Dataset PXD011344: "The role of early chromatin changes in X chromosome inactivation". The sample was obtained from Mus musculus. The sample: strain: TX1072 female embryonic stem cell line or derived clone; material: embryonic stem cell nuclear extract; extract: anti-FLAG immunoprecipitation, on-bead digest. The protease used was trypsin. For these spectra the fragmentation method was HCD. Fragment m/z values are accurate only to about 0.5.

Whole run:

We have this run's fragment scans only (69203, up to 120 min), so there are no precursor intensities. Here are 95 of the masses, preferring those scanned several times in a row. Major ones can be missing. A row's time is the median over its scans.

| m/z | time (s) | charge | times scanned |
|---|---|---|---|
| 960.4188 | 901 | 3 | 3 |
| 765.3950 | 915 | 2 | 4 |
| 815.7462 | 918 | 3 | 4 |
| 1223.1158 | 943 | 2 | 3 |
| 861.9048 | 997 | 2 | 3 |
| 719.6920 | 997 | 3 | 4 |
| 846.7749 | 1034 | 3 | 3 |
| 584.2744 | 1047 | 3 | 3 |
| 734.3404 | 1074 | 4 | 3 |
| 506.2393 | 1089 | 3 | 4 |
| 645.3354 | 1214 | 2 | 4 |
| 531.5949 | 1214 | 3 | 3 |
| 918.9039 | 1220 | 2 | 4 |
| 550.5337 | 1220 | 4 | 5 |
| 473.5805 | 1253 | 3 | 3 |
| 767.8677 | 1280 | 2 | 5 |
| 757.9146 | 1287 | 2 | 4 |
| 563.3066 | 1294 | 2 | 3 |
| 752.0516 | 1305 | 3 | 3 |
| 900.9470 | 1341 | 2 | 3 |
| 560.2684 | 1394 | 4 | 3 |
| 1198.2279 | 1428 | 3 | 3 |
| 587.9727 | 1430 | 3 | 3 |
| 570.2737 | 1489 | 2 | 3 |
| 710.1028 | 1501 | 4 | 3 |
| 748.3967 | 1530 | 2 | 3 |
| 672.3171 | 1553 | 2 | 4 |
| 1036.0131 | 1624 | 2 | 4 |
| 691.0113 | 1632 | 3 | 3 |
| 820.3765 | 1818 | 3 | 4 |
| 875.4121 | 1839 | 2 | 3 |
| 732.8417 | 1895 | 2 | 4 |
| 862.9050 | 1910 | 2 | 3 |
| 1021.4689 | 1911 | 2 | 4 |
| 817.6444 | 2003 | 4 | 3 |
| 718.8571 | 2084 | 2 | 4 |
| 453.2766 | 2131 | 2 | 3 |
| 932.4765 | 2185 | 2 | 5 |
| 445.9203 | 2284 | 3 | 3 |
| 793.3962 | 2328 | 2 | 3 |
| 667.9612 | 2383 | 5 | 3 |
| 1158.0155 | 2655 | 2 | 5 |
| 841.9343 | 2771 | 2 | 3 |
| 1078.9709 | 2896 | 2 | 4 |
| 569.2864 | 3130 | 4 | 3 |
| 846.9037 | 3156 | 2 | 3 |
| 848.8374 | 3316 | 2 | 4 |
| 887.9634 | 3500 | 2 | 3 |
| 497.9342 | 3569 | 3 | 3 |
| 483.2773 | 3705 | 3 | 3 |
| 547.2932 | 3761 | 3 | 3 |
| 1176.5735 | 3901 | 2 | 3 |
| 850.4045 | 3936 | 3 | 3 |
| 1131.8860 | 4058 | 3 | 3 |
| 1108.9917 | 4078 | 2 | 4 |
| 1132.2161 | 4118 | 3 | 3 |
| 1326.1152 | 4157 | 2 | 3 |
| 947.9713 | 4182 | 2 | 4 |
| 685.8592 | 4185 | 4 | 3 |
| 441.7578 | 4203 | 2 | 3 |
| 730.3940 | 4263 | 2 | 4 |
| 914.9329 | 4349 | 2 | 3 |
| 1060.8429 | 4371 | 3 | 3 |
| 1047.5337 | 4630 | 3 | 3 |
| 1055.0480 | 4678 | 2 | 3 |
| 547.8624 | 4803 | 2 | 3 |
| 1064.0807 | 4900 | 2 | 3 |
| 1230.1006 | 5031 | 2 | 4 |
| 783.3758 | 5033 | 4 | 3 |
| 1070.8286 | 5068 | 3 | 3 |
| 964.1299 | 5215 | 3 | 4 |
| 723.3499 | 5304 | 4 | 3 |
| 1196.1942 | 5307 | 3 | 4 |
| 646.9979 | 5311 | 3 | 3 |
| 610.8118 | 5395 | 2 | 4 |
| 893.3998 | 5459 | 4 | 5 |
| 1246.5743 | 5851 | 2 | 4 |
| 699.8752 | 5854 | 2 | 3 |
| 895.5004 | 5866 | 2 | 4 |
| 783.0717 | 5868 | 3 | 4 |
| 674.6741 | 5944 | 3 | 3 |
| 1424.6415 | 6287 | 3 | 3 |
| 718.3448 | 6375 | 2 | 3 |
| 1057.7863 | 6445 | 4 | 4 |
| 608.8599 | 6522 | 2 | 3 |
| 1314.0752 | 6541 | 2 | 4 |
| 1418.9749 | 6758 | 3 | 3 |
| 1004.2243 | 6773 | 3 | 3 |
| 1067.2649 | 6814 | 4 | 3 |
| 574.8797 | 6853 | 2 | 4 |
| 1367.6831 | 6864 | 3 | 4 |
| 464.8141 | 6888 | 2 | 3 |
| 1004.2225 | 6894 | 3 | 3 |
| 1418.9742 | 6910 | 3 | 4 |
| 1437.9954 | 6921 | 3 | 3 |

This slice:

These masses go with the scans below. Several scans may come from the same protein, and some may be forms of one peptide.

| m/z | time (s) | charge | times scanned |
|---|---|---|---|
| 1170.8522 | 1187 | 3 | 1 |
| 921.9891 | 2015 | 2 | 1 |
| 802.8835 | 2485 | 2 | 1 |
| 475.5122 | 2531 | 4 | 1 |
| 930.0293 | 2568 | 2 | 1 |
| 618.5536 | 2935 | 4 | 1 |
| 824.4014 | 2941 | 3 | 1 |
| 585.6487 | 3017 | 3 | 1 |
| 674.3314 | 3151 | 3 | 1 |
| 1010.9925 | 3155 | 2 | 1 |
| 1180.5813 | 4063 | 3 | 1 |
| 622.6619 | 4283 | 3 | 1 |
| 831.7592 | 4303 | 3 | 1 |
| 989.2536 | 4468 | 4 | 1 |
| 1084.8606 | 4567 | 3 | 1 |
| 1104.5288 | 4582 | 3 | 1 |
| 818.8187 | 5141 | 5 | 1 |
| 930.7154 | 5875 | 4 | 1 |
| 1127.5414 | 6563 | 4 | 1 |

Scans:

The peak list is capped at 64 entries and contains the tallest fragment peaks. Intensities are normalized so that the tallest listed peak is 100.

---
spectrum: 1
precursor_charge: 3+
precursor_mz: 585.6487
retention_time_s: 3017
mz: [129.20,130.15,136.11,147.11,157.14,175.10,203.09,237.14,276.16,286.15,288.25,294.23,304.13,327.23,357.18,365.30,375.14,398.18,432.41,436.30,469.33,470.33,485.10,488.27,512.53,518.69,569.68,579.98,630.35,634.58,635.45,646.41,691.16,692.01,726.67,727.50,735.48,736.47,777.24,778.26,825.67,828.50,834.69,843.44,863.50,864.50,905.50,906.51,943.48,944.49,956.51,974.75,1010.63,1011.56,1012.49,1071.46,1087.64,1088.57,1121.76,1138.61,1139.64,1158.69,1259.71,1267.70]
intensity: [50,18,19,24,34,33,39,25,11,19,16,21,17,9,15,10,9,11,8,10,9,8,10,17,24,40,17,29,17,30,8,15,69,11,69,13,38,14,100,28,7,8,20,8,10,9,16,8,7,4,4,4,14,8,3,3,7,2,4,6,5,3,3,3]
Annotation: 147.11 (y1+ +K), 294.23 (y2+ +F), 365.30 (y3+ +A), 436.30 (y4+ +A), 735.48 (y7+ +GEI), 863.50 (y8+ +K), 432.41 (y8++), 1010.63 (y9+ +F), 1138.61 (y10+ +K), 569.68 (y10++), 1267.70 (y11+ +E), 634.58 (y11++), 691.16 (y12++ +L), 726.67 (y13++ +A), 777.24 (y14++ +T), 518.69 (y14+++), 834.69 (y15++ +D), 203.09 (b2+ +SD), 304.13 (b3+ +T), 375.14 (b4+ +A), 488.27 (b5+ +L), 129.20 (y1-H2O+), 1121.76 (y10-NH3+), 825.67 (y15-H2O++), 286.15 (b3-H2O+), 357.18 (b4-H2O+), 175.10 (a2+), 276.16 (a3+ or y2-H2O+), 579.98 (prec-H2O+++), 736.47 (y7+ M+1), 1011.56 (y9+ M+1), 1139.64 (y10+ M+1)
Possible peptides: {"SDTALEKFKGEIAAFK": 0.99}

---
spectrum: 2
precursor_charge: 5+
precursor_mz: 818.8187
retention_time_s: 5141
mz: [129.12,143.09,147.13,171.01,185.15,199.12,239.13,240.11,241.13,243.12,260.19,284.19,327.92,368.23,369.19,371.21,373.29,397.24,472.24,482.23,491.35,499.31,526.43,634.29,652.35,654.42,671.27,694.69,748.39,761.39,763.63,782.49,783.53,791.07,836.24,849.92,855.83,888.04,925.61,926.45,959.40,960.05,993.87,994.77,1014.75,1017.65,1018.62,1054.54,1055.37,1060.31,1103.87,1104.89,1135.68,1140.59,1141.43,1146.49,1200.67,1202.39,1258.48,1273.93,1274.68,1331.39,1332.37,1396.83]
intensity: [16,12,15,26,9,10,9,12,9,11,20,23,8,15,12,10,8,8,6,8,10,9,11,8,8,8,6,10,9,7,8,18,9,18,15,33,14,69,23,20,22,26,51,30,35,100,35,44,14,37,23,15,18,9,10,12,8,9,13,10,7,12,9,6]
Annotation: 147.13 (y1+ +K), 260.19 (y2+ +L), 373.29 (y3+ +I), 472.24 (y4+ +V), 748.39 (y6+ +LY), 836.24 (y13++), 1135.68 (y18++), 1273.93 (y20++ +FE), 849.92 (y20+++), 888.04 (y21+++ +D), 925.61 (y22+++ +L), 993.87 (y24+++ +CT), 1017.65 (y25+++ +A), 1060.31 (y26+++ +Q), 1103.87 (y27+++ +M), 171.01 (b2+ +VA), 284.19 (b3+ +L), 397.24 (b4+ +L), 526.43 (b5+ +E), 654.42 (b6+ +Q), 782.49 (b7+ +Q), 129.12 (y1-H2O+), 243.12 (y2-NH3+), 143.09 (a2+), 1331.39 (y21++ or y33+++), 783.53 (b7+ M+1)
Possible peptides: {"VALLEQQMQACTLDFENEKLDRQNMQHQLYVILK": 0.99}

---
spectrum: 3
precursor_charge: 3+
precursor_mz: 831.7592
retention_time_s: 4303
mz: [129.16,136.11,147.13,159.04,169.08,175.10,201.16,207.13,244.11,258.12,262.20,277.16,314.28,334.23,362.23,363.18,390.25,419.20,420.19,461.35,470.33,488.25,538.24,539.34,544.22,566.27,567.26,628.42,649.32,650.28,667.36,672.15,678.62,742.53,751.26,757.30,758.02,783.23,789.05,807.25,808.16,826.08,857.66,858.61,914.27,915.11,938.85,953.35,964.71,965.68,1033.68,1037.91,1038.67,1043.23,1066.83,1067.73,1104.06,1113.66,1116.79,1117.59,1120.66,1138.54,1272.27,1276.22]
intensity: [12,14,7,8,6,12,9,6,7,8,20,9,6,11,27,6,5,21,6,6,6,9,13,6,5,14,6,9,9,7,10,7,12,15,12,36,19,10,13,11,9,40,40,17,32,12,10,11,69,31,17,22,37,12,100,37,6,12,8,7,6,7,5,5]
Annotation: 175.10 (y1+ +R), 262.20 (y2+ +S), 488.25 (y4+ +PE), 678.62 (y11++), 742.53 (y12++ +Q), 807.25 (y13++ +E), 857.66 (y14++ +T), 914.27 (y15++ +I), 964.71 (y16++ +T), 1037.91 (y17++ +F), 1066.83 (y18++ +G), 757.30 (y19+++ +H), 362.23 (b3+ +[-17.0265]-QLH), 419.20 (b4+ +G), 566.27 (b5+ +F), 667.36 (b6+ +T), 1138.54 (b10+), 938.85 (b16++), 1116.79 (b19++ +EPE), 244.11 (y2-H2O+), 470.33 (y4-H2O+), 207.13 (b2-H2O+), 649.32 (b6-H2O+), 1043.23 (b18-H2O++), 334.23 (a3+ or b6++), 538.24 (a5+ or y13+++), 826.08 (prec-H2O+++), 363.18 (b3+ M+1), 420.19 (b4+ M+1), 567.26 (b5+ M+1)
Possible peptides: {"[-17.0265]-QLHGFTITEQPFPLQREPESR": 0.99}

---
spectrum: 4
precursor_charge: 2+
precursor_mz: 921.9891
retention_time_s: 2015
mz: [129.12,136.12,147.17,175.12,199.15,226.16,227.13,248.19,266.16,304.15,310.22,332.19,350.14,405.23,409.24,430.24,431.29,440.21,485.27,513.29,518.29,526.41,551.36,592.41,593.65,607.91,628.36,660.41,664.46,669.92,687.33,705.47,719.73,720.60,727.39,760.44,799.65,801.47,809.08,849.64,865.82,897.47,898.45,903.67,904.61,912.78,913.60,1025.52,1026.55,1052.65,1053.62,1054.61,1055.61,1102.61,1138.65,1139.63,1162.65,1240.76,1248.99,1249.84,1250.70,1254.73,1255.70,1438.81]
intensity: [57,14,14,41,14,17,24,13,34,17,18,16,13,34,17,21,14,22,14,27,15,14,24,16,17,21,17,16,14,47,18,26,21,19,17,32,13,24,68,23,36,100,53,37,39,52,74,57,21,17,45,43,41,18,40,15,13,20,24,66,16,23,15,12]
Annotation: 175.12 (y1+ +R), 760.44 (y6+), 897.47 (y7+ +H), 1025.52 (y8+ +K), 513.29 (y8++), 1138.65 (y9+ +L), 669.92 (y11++ +SL), 727.39 (y12++ +D), 809.08 (y13++ +Y), 865.82 (y14++ +L), 227.13 (b2+ +IL), 592.41 (b5+ +YDS), 705.47 (b6+ +L), 799.65 (b13++), 485.27 (y4-H2O+), 687.33 (b6-H2O+), 199.15 (a2+), 912.78 (prec-H2O++), 136.12 (Y immonium), 898.45 (y7+ M+1), 1026.55 (y8+ M+1), 1139.63 (y9+ M+1)
Possible peptides: {"ILYDSLLKHQEEQAR": 0.99}

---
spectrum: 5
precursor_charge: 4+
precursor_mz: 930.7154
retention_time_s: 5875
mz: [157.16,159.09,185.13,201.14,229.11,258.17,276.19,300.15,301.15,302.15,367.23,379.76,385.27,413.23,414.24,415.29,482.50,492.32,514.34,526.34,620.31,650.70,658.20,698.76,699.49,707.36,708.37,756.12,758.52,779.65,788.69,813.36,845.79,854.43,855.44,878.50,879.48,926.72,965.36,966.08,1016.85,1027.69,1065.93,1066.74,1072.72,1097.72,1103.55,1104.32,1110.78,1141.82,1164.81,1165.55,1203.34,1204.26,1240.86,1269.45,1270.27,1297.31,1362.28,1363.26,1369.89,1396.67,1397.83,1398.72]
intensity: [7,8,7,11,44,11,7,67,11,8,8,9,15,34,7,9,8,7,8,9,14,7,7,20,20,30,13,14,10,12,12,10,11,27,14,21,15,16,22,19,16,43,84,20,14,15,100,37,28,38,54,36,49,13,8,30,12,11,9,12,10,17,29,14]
Annotation: 276.19 (y2+ +EK), 492.32 (y4+ +CL), 620.31 (y6+ +GA), 707.36 (y7+ +S), 854.43 (y8+ +F), 1396.67 (y13+), 1269.45 (y24++), 1362.28 (y26++ +SV), 1397.83 (y27++ +A), 1065.93 (y30+++ +DWV), 1103.55 (y31+++ +L), 1164.81 (y33+++ +AL), 1203.34 (y34+++ +D), 229.11 (b2+ +ID), 300.15 (b3+ +A), 413.23 (b4+ +L), 526.34 (b5+ +L), 1369.89 (b26++), 258.17 (y2-H2O+), 1165.55 (b11-H2O+), 201.14 (a2+), 385.27 (a4+), 159.09 (W immonium), 414.24 (b4+ M+1), 708.37 (y7+ M+1), 855.44 (y8+ M+1)
Possible peptides: {"IDALLDWVASVGSSERKPQASLPGMEQFSGACLEK": 0.99}

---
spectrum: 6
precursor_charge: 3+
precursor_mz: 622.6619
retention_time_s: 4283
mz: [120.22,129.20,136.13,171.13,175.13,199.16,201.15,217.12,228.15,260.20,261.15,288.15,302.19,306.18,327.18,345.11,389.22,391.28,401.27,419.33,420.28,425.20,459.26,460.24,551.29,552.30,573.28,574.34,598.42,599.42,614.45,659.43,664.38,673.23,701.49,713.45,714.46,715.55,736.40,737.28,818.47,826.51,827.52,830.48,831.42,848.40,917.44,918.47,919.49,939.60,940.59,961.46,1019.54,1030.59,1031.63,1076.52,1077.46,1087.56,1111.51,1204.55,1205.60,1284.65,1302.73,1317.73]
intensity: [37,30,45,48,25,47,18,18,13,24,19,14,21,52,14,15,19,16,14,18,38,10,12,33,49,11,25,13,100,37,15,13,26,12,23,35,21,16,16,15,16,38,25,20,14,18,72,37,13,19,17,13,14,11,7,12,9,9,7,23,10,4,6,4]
Annotation: 260.20 (y2+ +LK), 389.22 (y3+ +E), 460.24 (y4+ +A), 573.28 (y5+ +I), 701.49 (y6+ +Q), 830.48 (y7+ +E), 917.44 (y8+ +S), 459.26 (y8++), 1030.59 (y9+ +I), 1087.56 (y10+ +G), 1302.73 (y13+ +GGT), 199.16 (b2+ +VV), 302.19 (b3+ +C), 401.27 (b4+ +V), 201.15 (b4++), 129.20 (y1-H2O+), 614.45 (y12-H2O++), 1284.65 (y13-H2O+), 171.13 (a2+), 136.13 (Y immonium), 574.34 (y5+ M+1), 918.47 (y8+ M+1), 1031.63 (y9+ M+1)
Possible peptides: {"VVCVYGGTGISEQIAELK": 0.99}

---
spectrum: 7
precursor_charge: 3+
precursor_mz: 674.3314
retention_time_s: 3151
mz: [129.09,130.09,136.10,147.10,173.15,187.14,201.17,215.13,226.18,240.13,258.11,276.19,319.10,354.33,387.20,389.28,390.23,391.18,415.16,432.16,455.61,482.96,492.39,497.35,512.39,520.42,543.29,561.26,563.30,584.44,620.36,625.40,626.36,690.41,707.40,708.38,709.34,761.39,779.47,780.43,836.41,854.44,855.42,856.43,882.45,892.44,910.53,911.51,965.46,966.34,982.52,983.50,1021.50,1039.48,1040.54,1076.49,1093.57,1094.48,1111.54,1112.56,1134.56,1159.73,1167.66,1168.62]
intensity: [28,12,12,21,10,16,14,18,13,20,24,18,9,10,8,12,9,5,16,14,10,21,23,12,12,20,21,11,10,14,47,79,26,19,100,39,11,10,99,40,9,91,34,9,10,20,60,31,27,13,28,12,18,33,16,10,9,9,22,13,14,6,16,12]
Relative to scan 5, this peptide measures about 1698.86 Da lighter. Recurring here: that scan's y2+, y6+, y7+ and y8+. Shifted by that mass, divided by the ion's charge: that scan's b26++ to 520.42 (b10++ here).
Annotation: 147.10 (y1+ +K), 276.19 (y2+ +E), 389.28 (y3+ +L), 563.30 (y5+ +AC), 620.36 (y6+ +G), 707.40 (y7+ +S), 854.44 (y8+ +F), 982.52 (y9+ +Q), 1111.54 (y10+ +E), 226.18 (b2+ +KP), 512.39 (b5+ +QAS), 625.40 (b6+ +L), 779.47 (b8+ +PG), 910.53 (b9+ +M), 1039.48 (b10+ +E), 520.42 (b10++), 1167.66 (b11+ +Q), 584.44 (b11++), 129.09 (y1-H2O+), 836.41 (y8-H2O+), 965.46 (y9-NH3+), 482.96 (y9-H2O++), 1093.57 (y10-H2O+), 761.39 (b8-H2O+), 1021.50 (b10-H2O+), 354.33 (b3+ or y7++), 626.36 (b6+ M+1), 708.38 (y7+ M+1), 780.43 (b8+ M+1), 855.42 (y8+ M+1), 911.51 (b9+ M+1), 966.34 (y9-NH3+ M+1), 983.50 (y9+ M+1), 1040.54 (b10+ M+1), 1112.56 (y10+ M+1), 1168.62 (b11+ M+1)
Possible peptides: {"KPQASLPGMEQFSGACLEK": 0.99}

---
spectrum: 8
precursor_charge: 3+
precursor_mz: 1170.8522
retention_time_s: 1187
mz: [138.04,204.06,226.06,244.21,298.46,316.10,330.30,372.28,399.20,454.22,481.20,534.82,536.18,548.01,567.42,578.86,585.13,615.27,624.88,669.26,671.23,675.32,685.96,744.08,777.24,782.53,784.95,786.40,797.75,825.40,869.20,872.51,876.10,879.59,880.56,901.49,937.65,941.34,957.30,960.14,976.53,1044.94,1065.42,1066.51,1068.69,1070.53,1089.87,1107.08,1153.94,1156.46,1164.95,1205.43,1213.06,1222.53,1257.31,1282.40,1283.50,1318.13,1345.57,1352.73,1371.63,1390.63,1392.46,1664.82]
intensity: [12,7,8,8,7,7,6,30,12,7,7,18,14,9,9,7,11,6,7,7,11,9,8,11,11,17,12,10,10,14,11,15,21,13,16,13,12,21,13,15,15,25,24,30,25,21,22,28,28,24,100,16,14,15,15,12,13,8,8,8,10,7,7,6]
Annotation: 244.21 (y2+ +PK), 372.28 (y3+ +K), 872.51 (y7+), 1068.69 (y9+ +PV), 534.82 (y9++), 1283.50 (y11+ +QS), 685.96 (y12++ +S), 880.56 (y15++ +FQN), 1153.94 (y20++), 1222.53 (y21++ +H), 960.14 (y25+++), 1065.42 (y28+++ +TQS), 316.10 (b3+ +EGE), 1066.51 (b10+), 1352.73 (y12-H2O+), 399.20 (b4-H2O+), 671.23 (b7-H2O+)
Possible peptides: {"EGETQSGTFEHESQSDFQNSQSPVQEQDKPK isolated at M+2": 0.50, "EGETQSGTFEHESQSDFQN[+0.9840]SQSPVQEQDKPK isolated at M+1": 0.25, "EGETQSGTFEHESQ[+0.9840]SDFQNSQSPVQEQDKPK isolated at M+1": 0.10}
A deamidated peptide is hard to tell from a heavier isotope of the unmodified one.

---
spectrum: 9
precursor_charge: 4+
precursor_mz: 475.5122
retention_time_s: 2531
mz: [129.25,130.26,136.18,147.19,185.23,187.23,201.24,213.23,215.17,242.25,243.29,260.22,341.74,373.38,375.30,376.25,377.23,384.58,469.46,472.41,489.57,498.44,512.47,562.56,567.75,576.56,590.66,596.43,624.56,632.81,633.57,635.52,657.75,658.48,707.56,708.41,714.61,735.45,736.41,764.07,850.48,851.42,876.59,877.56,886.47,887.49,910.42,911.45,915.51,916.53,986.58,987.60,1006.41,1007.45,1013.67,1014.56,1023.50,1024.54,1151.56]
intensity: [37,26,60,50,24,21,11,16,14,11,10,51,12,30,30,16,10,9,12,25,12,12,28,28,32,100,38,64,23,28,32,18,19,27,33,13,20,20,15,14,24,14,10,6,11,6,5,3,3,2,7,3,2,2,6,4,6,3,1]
Against scan 2, the neutral mass is about 2191.04 Da lighter. Recurring here: that scan's y1+, y2+, y3+ and y4+.
Annotation: 147.19 (y1+ +K), 260.22 (y2+ +L), 373.38 (y3+ +I), 187.23 (y3++), 472.41 (y4+ +V), 635.52 (y5+ +Y), 876.59 (y7+ +QL), 1013.67 (y8+ +H), 596.43 (y14+++), 886.47 (b7+), 1023.50 (b8+ +H), 512.47 (b8++), 1151.56 (b9+ +Q), 576.56 (b9++), 632.81 (b10++ +L), 714.61 (b11++ +Y), 764.07 (b12++ +V), 129.25 (y1-H2O+), 242.25 (y2-H2O+), 1006.41 (b8-NH3+), 201.24 (a2+), 136.18 (Y immonium), 877.56 (y7+ M+1), 887.49 (b7+ M+1), 1014.56 (y8+ M+1), 1024.54 (b8+ M+1)
Possible peptides: {"LDRQNMQHQLYVILK": 0.99}

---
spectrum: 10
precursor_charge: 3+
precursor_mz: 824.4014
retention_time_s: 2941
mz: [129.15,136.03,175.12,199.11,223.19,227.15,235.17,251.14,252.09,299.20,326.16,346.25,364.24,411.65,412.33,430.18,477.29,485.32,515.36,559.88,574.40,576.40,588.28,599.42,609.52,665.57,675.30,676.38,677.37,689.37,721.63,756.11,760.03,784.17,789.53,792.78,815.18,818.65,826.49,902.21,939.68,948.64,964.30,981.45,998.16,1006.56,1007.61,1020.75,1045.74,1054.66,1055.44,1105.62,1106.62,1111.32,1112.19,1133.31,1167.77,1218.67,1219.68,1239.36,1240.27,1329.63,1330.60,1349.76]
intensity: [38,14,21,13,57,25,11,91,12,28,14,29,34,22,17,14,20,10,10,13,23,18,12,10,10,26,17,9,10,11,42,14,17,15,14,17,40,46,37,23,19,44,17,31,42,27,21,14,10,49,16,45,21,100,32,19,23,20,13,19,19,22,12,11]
Annotation: 175.12 (y1+ +R), 574.40 (y4+ +YVH), 689.37 (y5+ +D), 981.45 (y7+ +YE), 559.88 (y8++ +H), 1329.63 (y10+ +PN), 665.57 (y10++), 948.64 (y15++), 998.16 (y16++ +V), 1054.66 (y17++ +L), 1111.32 (y18++ +I), 1167.77 (y19++ +L), 251.14 (b2+ +HL), 364.24 (b3+ +I), 576.40 (b5+ +LV), 789.53 (b7+ +VN), 677.37 (b12++), 346.25 (b3-H2O+), 223.19 (a2+), 136.03 (Y immonium), 1330.60 (y10+ M+1)
Possible peptides: {"HLILVVNYSCPNHYEDYVHR": 0.99}

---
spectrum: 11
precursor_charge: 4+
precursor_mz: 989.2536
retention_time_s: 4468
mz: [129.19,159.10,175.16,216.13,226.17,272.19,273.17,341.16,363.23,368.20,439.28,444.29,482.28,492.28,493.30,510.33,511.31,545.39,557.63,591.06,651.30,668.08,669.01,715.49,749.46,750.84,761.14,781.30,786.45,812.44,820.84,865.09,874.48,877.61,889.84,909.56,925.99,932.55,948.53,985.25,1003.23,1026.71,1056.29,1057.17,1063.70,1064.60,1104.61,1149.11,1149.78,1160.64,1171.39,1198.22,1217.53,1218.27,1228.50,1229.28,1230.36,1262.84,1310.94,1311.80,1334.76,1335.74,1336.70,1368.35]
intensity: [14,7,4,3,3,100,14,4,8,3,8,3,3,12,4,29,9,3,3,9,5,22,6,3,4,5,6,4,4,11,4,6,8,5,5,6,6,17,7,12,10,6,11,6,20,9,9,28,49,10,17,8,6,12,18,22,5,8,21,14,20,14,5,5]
Annotation: 175.16 (y1+ +R), 272.19 (y2+ +P), 545.39 (y5+ +GTD), 715.49 (y7+ +AV), 786.45 (y8+ +A), 591.06 (y12++), 1334.76 (y14+ +PG), 668.08 (y14++), 1171.39 (y22++), 781.30 (y22+++), 932.55 (y26+++), 1003.23 (y28+++ +PD), 1026.71 (y29+++ +A), 1198.22 (y34+++), 363.23 (b3+ +FSK), 510.33 (b4+ +F), 749.46 (b7+ +PAA), 877.61 (b8+ +Q), 439.28 (b8++), 948.53 (b9+ +A), 1160.64 (b11+ +PD), 750.84 (b14++ +PNE), 1217.53 (b22++), 812.44 (b22+++), 1310.94 (b23++ +W), 1104.61 (b31+++), 1228.50 (b35+++), 492.28 (b4-H2O+), 482.28 (a4+), 1149.11 (b21++ or y33+++), 159.10 (W immonium), 511.31 (b4+ M+1), 1335.74 (y14+ M+1)
Possible peptides: {"FSKFPAAQAPDPNEIPKIETDHWPGPPSLAAVGTDPR": 0.98}

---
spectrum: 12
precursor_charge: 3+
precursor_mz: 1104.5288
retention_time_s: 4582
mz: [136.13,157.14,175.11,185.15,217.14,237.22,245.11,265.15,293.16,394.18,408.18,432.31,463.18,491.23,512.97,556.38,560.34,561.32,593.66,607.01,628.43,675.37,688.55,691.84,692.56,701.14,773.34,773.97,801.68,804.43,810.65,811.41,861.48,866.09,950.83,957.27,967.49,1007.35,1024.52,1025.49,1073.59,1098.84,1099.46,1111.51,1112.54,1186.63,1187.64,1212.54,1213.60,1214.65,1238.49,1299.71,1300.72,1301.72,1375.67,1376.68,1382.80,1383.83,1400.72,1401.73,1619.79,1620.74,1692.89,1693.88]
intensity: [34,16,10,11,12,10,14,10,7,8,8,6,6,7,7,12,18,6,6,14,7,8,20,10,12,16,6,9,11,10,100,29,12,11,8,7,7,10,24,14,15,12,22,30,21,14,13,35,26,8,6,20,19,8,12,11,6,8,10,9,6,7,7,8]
Annotation: 175.11 (y1+ +R), 432.31 (y3+ +QE), 560.34 (y4+ +K), 675.37 (y5+ +D), 804.43 (y6+ +E), 967.49 (y7+ +Y), 1024.52 (y8+ +G), 512.97 (y8++), 1111.51 (y9+ +S), 556.38 (y9++), 1212.54 (y10+ +T), 607.01 (y10++), 1375.67 (y11+ +Y), 688.55 (y11++), 1619.79 (y13+ +PF), 810.65 (y13++), 950.83 (y23+++), 1620.74 (y26++ +IYD), 185.15 (b2+ +AI), 463.18 (b4+ +YD), 861.48 (b7+ +IER), 1073.59 (b9+ +PD), 1186.63 (b10+ +L), 1299.71 (b11+ +I), 1400.72 (b12+ +T), 701.14 (b12++), 1692.89 (b14+ +YE), 866.09 (y14-H2O++), 1382.80 (b12-H2O+), 773.34 (b13-H2O++), 157.14 (a2+ or y1-H2O+), 1007.35 (y16++ or y8-NH3+), 1098.84 (prec-H2O+++), 136.13 (Y immonium), 561.32 (y4+ M+1), 1025.49 (y8+ M+1), 1112.54 (y9+ M+1), 1187.64 (b10+ M+1), 1213.60 (y10+ M+1), 1300.72 (b11+ M+1), 1401.73 (b12+ M+1), 1693.88 (b14+ M+1)
Possible peptides: {"AIYDIERPDLITYEPFYTSGYEDKQER": 0.99}

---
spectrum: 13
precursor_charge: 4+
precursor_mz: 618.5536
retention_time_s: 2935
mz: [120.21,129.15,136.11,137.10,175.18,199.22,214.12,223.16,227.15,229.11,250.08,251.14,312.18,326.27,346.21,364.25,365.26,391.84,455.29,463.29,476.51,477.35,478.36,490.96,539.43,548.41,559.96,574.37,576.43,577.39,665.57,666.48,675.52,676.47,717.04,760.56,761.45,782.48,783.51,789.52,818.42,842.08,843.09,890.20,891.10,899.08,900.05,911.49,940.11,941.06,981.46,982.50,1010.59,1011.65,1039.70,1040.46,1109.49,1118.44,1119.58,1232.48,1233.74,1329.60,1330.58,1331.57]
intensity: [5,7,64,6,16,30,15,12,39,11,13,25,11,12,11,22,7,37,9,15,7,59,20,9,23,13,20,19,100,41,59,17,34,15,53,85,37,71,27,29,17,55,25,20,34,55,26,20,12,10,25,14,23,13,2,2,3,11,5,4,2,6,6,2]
The same neutral mass as scan 10, in a different charge state and at about the same time. The peaks in common include that scan's b5+, b7+, y1+, y4+, y7+, y8++, y10+ and y10++.
Annotation: 175.18 (y1+ +R), 312.18 (y2+ +H), 574.37 (y4+ +YV), 818.42 (y6+ +ED), 981.46 (y7+ +Y), 1118.44 (y8+ +H), 559.96 (y8++), 1232.48 (y9+ +N), 1329.60 (y10+ +P), 665.57 (y10++), 717.04 (y11++ +C), 760.56 (y12++ +S), 842.08 (y13++ +Y), 899.08 (y14++ +N), 251.14 (b2+ +HL), 364.25 (b3+ +I), 477.35 (b4+ +L), 576.43 (b5+ +V), 675.52 (b6+ +V), 789.52 (b7+ +N), 1039.70 (b9+ +YS), 346.21 (b3-H2O+), 223.16 (a2+), 548.41 (a5+), 136.11 (Y immonium), 365.26 (b3+ M+1), 478.36 (b4+ M+1), 577.39 (b5+ M+1), 676.47 (b6+ M+1), 982.50 (y7+ M+1), 1119.58 (y8+ M+1), 1330.58 (y10+ M+1)
Possible peptides: {"HLILVVNYSCPNHYEDYVHR": 0.99}

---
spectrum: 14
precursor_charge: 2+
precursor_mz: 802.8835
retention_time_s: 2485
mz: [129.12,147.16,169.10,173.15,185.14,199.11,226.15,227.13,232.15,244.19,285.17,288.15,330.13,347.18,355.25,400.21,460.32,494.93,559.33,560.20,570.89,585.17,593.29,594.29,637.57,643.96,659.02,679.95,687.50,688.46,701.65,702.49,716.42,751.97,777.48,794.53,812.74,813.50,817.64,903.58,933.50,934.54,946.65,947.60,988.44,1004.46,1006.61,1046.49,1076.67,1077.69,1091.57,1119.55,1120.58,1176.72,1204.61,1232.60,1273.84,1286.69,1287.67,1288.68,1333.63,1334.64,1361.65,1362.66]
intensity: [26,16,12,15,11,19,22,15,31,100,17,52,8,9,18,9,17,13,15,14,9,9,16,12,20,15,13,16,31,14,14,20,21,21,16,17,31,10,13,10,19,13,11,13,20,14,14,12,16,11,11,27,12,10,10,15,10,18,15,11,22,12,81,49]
Annotation: 147.16 (y1+ +K), 244.19 (y2+ +P), 1046.49 (y9+), 679.95 (y12++ +RGV), 460.32 (b4+), 559.33 (b5+ +V), 777.48 (b7+ +SM), 988.44 (b9+ +PN), 494.93 (b9++), 1119.55 (b10+ +M), 1232.60 (b11+ +L), 1361.65 (b12+ +E), 129.12 (y1-H2O+), 226.15 (y2-H2O+), 355.25 (y3-H2O+), 1091.57 (a10+), 1204.61 (a11+), 1333.63 (a12+), 1120.58 (b10+ M+1), 1362.66 (b12+ M+1)
Possible peptides: {"MDRGVSMPNMLEPK": 0.99}

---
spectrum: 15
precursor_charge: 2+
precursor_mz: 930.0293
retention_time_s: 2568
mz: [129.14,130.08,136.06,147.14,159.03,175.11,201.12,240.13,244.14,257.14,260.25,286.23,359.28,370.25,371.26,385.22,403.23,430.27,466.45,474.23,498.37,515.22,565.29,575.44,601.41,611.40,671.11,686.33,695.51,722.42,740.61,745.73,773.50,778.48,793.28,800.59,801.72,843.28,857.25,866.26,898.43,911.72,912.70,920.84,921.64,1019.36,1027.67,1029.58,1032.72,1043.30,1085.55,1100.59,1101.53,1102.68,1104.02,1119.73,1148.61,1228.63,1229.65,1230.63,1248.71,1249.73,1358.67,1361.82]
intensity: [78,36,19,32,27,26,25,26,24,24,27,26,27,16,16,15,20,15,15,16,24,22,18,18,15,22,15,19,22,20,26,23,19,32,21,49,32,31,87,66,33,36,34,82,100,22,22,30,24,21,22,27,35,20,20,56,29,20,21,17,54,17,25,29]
Annotation: 147.14 (y1+ +K), 260.25 (y2+ +L), 359.28 (y3+ +V), 474.23 (y4+ +D), 575.44 (y5+ +T), 1032.72 (y9+), 1119.73 (y10+ +S), 1248.71 (y11+ +E), 1361.82 (y12+ +L), 866.26 (y15++ +QQL), 257.14 (b2+ +KQ), 385.22 (b3+ +Q), 498.37 (b4+ +L), 611.40 (b5+ +L), 740.61 (b6+ +E), 1027.67 (b9+ +SLS), 800.59 (b14++), 129.14 (y1-H2O+), 686.33 (y6-H2O+), 240.13 (b2-NH3+), 722.42 (b6-H2O+), 857.25 (b15++ or y15-H2O++), 920.84 (prec-H2O++), 1249.73 (y11+ M+1)
Possible peptides: {"KQQLLESLSKETDVLK": 0.99}

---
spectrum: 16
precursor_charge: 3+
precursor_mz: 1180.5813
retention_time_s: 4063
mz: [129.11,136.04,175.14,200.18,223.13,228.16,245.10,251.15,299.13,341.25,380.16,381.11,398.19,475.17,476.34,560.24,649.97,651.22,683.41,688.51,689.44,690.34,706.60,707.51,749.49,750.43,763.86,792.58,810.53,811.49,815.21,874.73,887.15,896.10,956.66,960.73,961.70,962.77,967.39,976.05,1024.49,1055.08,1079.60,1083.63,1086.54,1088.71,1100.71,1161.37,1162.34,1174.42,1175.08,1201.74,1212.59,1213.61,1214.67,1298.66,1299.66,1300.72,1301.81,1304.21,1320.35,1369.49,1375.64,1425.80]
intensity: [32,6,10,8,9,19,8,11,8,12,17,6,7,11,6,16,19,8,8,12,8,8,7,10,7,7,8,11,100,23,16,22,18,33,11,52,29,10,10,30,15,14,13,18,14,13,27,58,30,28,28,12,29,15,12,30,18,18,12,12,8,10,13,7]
Annotation: 175.14 (y1+ +R), 560.24 (y4+ +KQE), 967.39 (y7+ +YED), 1024.49 (y8+ +G), 1212.59 (y10+ +TS), 1375.64 (y11+ +Y), 688.51 (y11++), 874.73 (y14++ +EPF), 956.66 (y15++ +Y), 1304.21 (y21++), 228.16 (b2+ +VK), 299.13 (b3+ +A), 1088.71 (b9+), 1300.72 (b11+ +PD), 707.51 (b12++ +L), 763.86 (b13++ +I), 896.10 (b15++ +TY), 960.73 (b16++ +E), 887.15 (b15-H2O++), 200.18 (a2+), 810.53 (y13++ or b20+++), 1174.42 (prec-H2O+++), 136.04 (Y immonium), 1213.61 (y10+ M+1), 1301.81 (b11+ M+1)
Possible peptides: {"VKAIYDIERPDLITYEPFYTSGYEDKQER isolated at M+1": 0.85}

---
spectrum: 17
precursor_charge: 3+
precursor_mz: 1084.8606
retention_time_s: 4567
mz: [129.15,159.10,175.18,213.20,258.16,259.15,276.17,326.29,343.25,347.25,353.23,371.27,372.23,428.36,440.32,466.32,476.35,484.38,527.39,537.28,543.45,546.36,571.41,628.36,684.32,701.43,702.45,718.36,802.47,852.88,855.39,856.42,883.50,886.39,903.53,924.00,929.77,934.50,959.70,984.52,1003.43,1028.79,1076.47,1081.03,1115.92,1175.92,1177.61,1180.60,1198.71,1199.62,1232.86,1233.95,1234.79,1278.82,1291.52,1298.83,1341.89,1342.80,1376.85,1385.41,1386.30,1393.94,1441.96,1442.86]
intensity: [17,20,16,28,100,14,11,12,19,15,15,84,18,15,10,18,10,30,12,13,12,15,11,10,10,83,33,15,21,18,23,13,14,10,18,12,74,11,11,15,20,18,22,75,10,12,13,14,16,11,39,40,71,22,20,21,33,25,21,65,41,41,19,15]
Annotation: 175.18 (y1+ +R), 276.17 (y2+ +T), 347.25 (y3+ +A), 476.35 (y4+ +E), 701.43 (y6+ +PQ), 802.47 (y7+ +T), 903.53 (y8+ +T), 1180.60 (y11+ +SSC), 1233.95 (y24++), 1341.89 (y26++ +SK), 1385.41 (y27++ +S), 924.00 (y27+++), 1441.96 (y28++ +I), 159.10 (b2+ +SA), 258.16 (b3+ +V), 371.27 (b4+ +L), 484.38 (b5+ +I), 571.41 (b6+ +S), 1081.03 (b22++), 1175.92 (b24++ +SC), 1076.47 (y10-NH3+), 353.23 (b4-H2O+), 466.32 (b5-H2O+), 343.25 (a4+), 372.23 (b4+ M+1), 702.45 (y6+ M+1)
Possible peptides: {"SAVLISSKPGCFVAGAD[-18.0106]INM[+15.9949]LSSCTTPQEATR": 0.20, "SAVLISS[-18.0106]KPGCFVAGADINM[+15.9949]LSSCTTPQEATR": 0.10}
Too few site-determining ions to place the modification firmly.

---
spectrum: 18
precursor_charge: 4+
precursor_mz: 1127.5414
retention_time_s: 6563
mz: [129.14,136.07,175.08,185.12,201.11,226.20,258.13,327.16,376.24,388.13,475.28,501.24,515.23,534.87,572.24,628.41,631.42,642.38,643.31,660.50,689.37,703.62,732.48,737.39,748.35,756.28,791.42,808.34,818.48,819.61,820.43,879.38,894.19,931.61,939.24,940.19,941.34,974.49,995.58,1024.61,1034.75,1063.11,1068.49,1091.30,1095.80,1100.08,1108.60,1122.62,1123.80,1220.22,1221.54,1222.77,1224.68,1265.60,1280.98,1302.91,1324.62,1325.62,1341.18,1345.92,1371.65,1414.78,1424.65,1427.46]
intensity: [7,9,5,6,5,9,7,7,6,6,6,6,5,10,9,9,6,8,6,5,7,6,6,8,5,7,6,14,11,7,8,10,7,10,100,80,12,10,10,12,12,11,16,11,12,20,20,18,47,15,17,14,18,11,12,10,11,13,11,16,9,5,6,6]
Annotation: 175.08 (y1+ +R), 879.38 (y7+), 939.24 (y17++), 515.23 (b4+), 572.24 (b5+ +G), 748.35 (b13++), 660.50 (y5-H2O+), 974.49 (y8-H2O+), 136.07 (Y immonium)
Possible peptides: {"QWAEGMTSMMKTILDLTYPITSMFSGTGFNSSISNIFKDR isolated at M+1": 0.40}

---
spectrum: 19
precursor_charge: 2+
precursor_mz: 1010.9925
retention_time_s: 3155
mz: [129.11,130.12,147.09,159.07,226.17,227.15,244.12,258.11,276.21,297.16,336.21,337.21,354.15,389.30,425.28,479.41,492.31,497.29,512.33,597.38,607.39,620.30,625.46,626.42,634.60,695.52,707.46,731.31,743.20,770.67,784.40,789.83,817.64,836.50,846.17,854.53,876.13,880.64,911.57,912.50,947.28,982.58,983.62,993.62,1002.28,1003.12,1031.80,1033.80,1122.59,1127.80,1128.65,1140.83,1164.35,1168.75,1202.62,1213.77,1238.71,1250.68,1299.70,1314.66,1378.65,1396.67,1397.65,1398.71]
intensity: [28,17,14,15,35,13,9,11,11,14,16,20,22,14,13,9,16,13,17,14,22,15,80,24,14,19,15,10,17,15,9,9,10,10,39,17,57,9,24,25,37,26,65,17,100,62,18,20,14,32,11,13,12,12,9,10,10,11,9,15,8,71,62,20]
Same neutral mass as scan 7, in a different charge state and at about the same time. The peaks in common include scan 7's b6+, y1+, y2+, y3+, y6+, y7+, y8+ and y9+.
Annotation: 147.09 (y1+ +K), 276.21 (y2+ +E), 389.30 (y3+ +L), 492.31 (y4+ +C), 620.30 (y6+ +GA), 707.46 (y7+ +S), 854.53 (y8+ +F), 982.58 (y9+ +Q), 1299.70 (y12+ +GME), 1396.67 (y13+ +P), 947.28 (y18++), 226.17 (b2+ +KP), 354.15 (b3+ +Q), 425.28 (b4+ +A), 512.33 (b5+ +S), 625.46 (b6+ +L), 1314.66 (b12+), 129.11 (y1-H2O+), 258.11 (y2-H2O+), 836.50 (y8-H2O+), 1378.65 (y13-H2O+), 336.21 (b3-H2O+), 337.21 (b3-NH3+), 607.39 (b6-H2O+), 597.38 (a6+), 1002.28 (prec-H2O++), 626.42 (b6+ M+1), 1397.65 (y13+ M+1)
Possible peptides: {"KPQASLPGMEQFSGACLEK": 0.99}

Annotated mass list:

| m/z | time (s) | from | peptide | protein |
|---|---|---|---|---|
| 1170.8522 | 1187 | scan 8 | EGETQSGTFEHESQSDFQNSQSPVQEQDKPK isolated at M+2 (uncertain) | Rbm6 |
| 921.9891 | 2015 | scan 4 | ILYDSLLKHQEEQAR | Cep55 |
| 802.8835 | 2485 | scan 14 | MDRGVSMPNMLEPK | Ablim1 |
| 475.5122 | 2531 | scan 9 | LDRQNMQHQLYVILK | Cep55 |
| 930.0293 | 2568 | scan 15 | KQQLLESLSKETDVLK | Cep55 |
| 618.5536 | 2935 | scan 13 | HLILVVNYSCPNHYEDYVHR | Ddx46 |
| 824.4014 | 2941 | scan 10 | HLILVVNYSCPNHYEDYVHR | Ddx46 |
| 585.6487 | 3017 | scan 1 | SDTALEKFKGEIAAFK | Cep55 |
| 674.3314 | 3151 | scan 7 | KPQASLPGMEQFSGACLEK | Macf1 |
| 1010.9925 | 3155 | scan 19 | KPQASLPGMEQFSGACLEK | Macf1 |
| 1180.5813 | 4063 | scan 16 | VKAIYDIERPDLITYEPFYTSGYEDKQER isolated at M+1 | Ablim1 |
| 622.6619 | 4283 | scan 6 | VVCVYGGTGISEQIAELK | Ddx46 |
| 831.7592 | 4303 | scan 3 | [-17.0265]-QLHGFTITEQPFPLQREPESR | Cep55 |
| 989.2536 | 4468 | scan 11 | FSKFPAAQAPDPNEIPKIETDHWPGPPSLAAVGTDPR | Ablim1 |
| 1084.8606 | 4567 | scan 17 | SAVLISSKPGCFVAGAD[-18.0106]INM[+15.9949]LSSCTTPQEATR (only a guess) | Hadha, if the peptide is right |
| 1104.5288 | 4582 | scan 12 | AIYDIERPDLITYEPFYTSGYEDKQER | Ablim1 |
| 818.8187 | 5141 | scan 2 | VALLEQQMQACTLDFENEKLDRQNMQHQLYVILK | Cep55 |
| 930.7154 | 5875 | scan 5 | IDALLDWVASVGSSERKPQASLPGMEQFSGACLEK | Macf1 |
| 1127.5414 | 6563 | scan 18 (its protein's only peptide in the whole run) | QWAEGMTSMMKTILDLTYPITSMFSGTGFNSSISNIFKDR isolated at M+1 (only a guess) | Pnpla7, if the peptide is right (rests on one peptide) |

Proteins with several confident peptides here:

- Scans 1, 2, 3, 4, 9 and 15: 6 peptides of Centrosomal protein of 55 kDa (Cep55, Q8BT07). These scans cover residues 23-38, 114-129, 333-381 and 398-418 of its 462 residues.
- Scans 5, 7 and 19: 2 peptides of Actin cross-linking family 7 (Macf1, B1ARU4). These scans cover residues 3712-3746 of its 7355 residues.
- Scans 6, 10 and 13: 2 peptides of Probable ATP-dependent RNA helicase DDX46 (Ddx46, Q569Z5). These scans cover residues 476-493 and 687-706 of its 1032 residues.
- Scans 11, 12, 14 and 16: 4 peptides of Actin-binding LIM protein 1 (Ablim1, Q8K4G5). These scans cover residues 436-464, 631-667 and 784-797 of its 861 residues.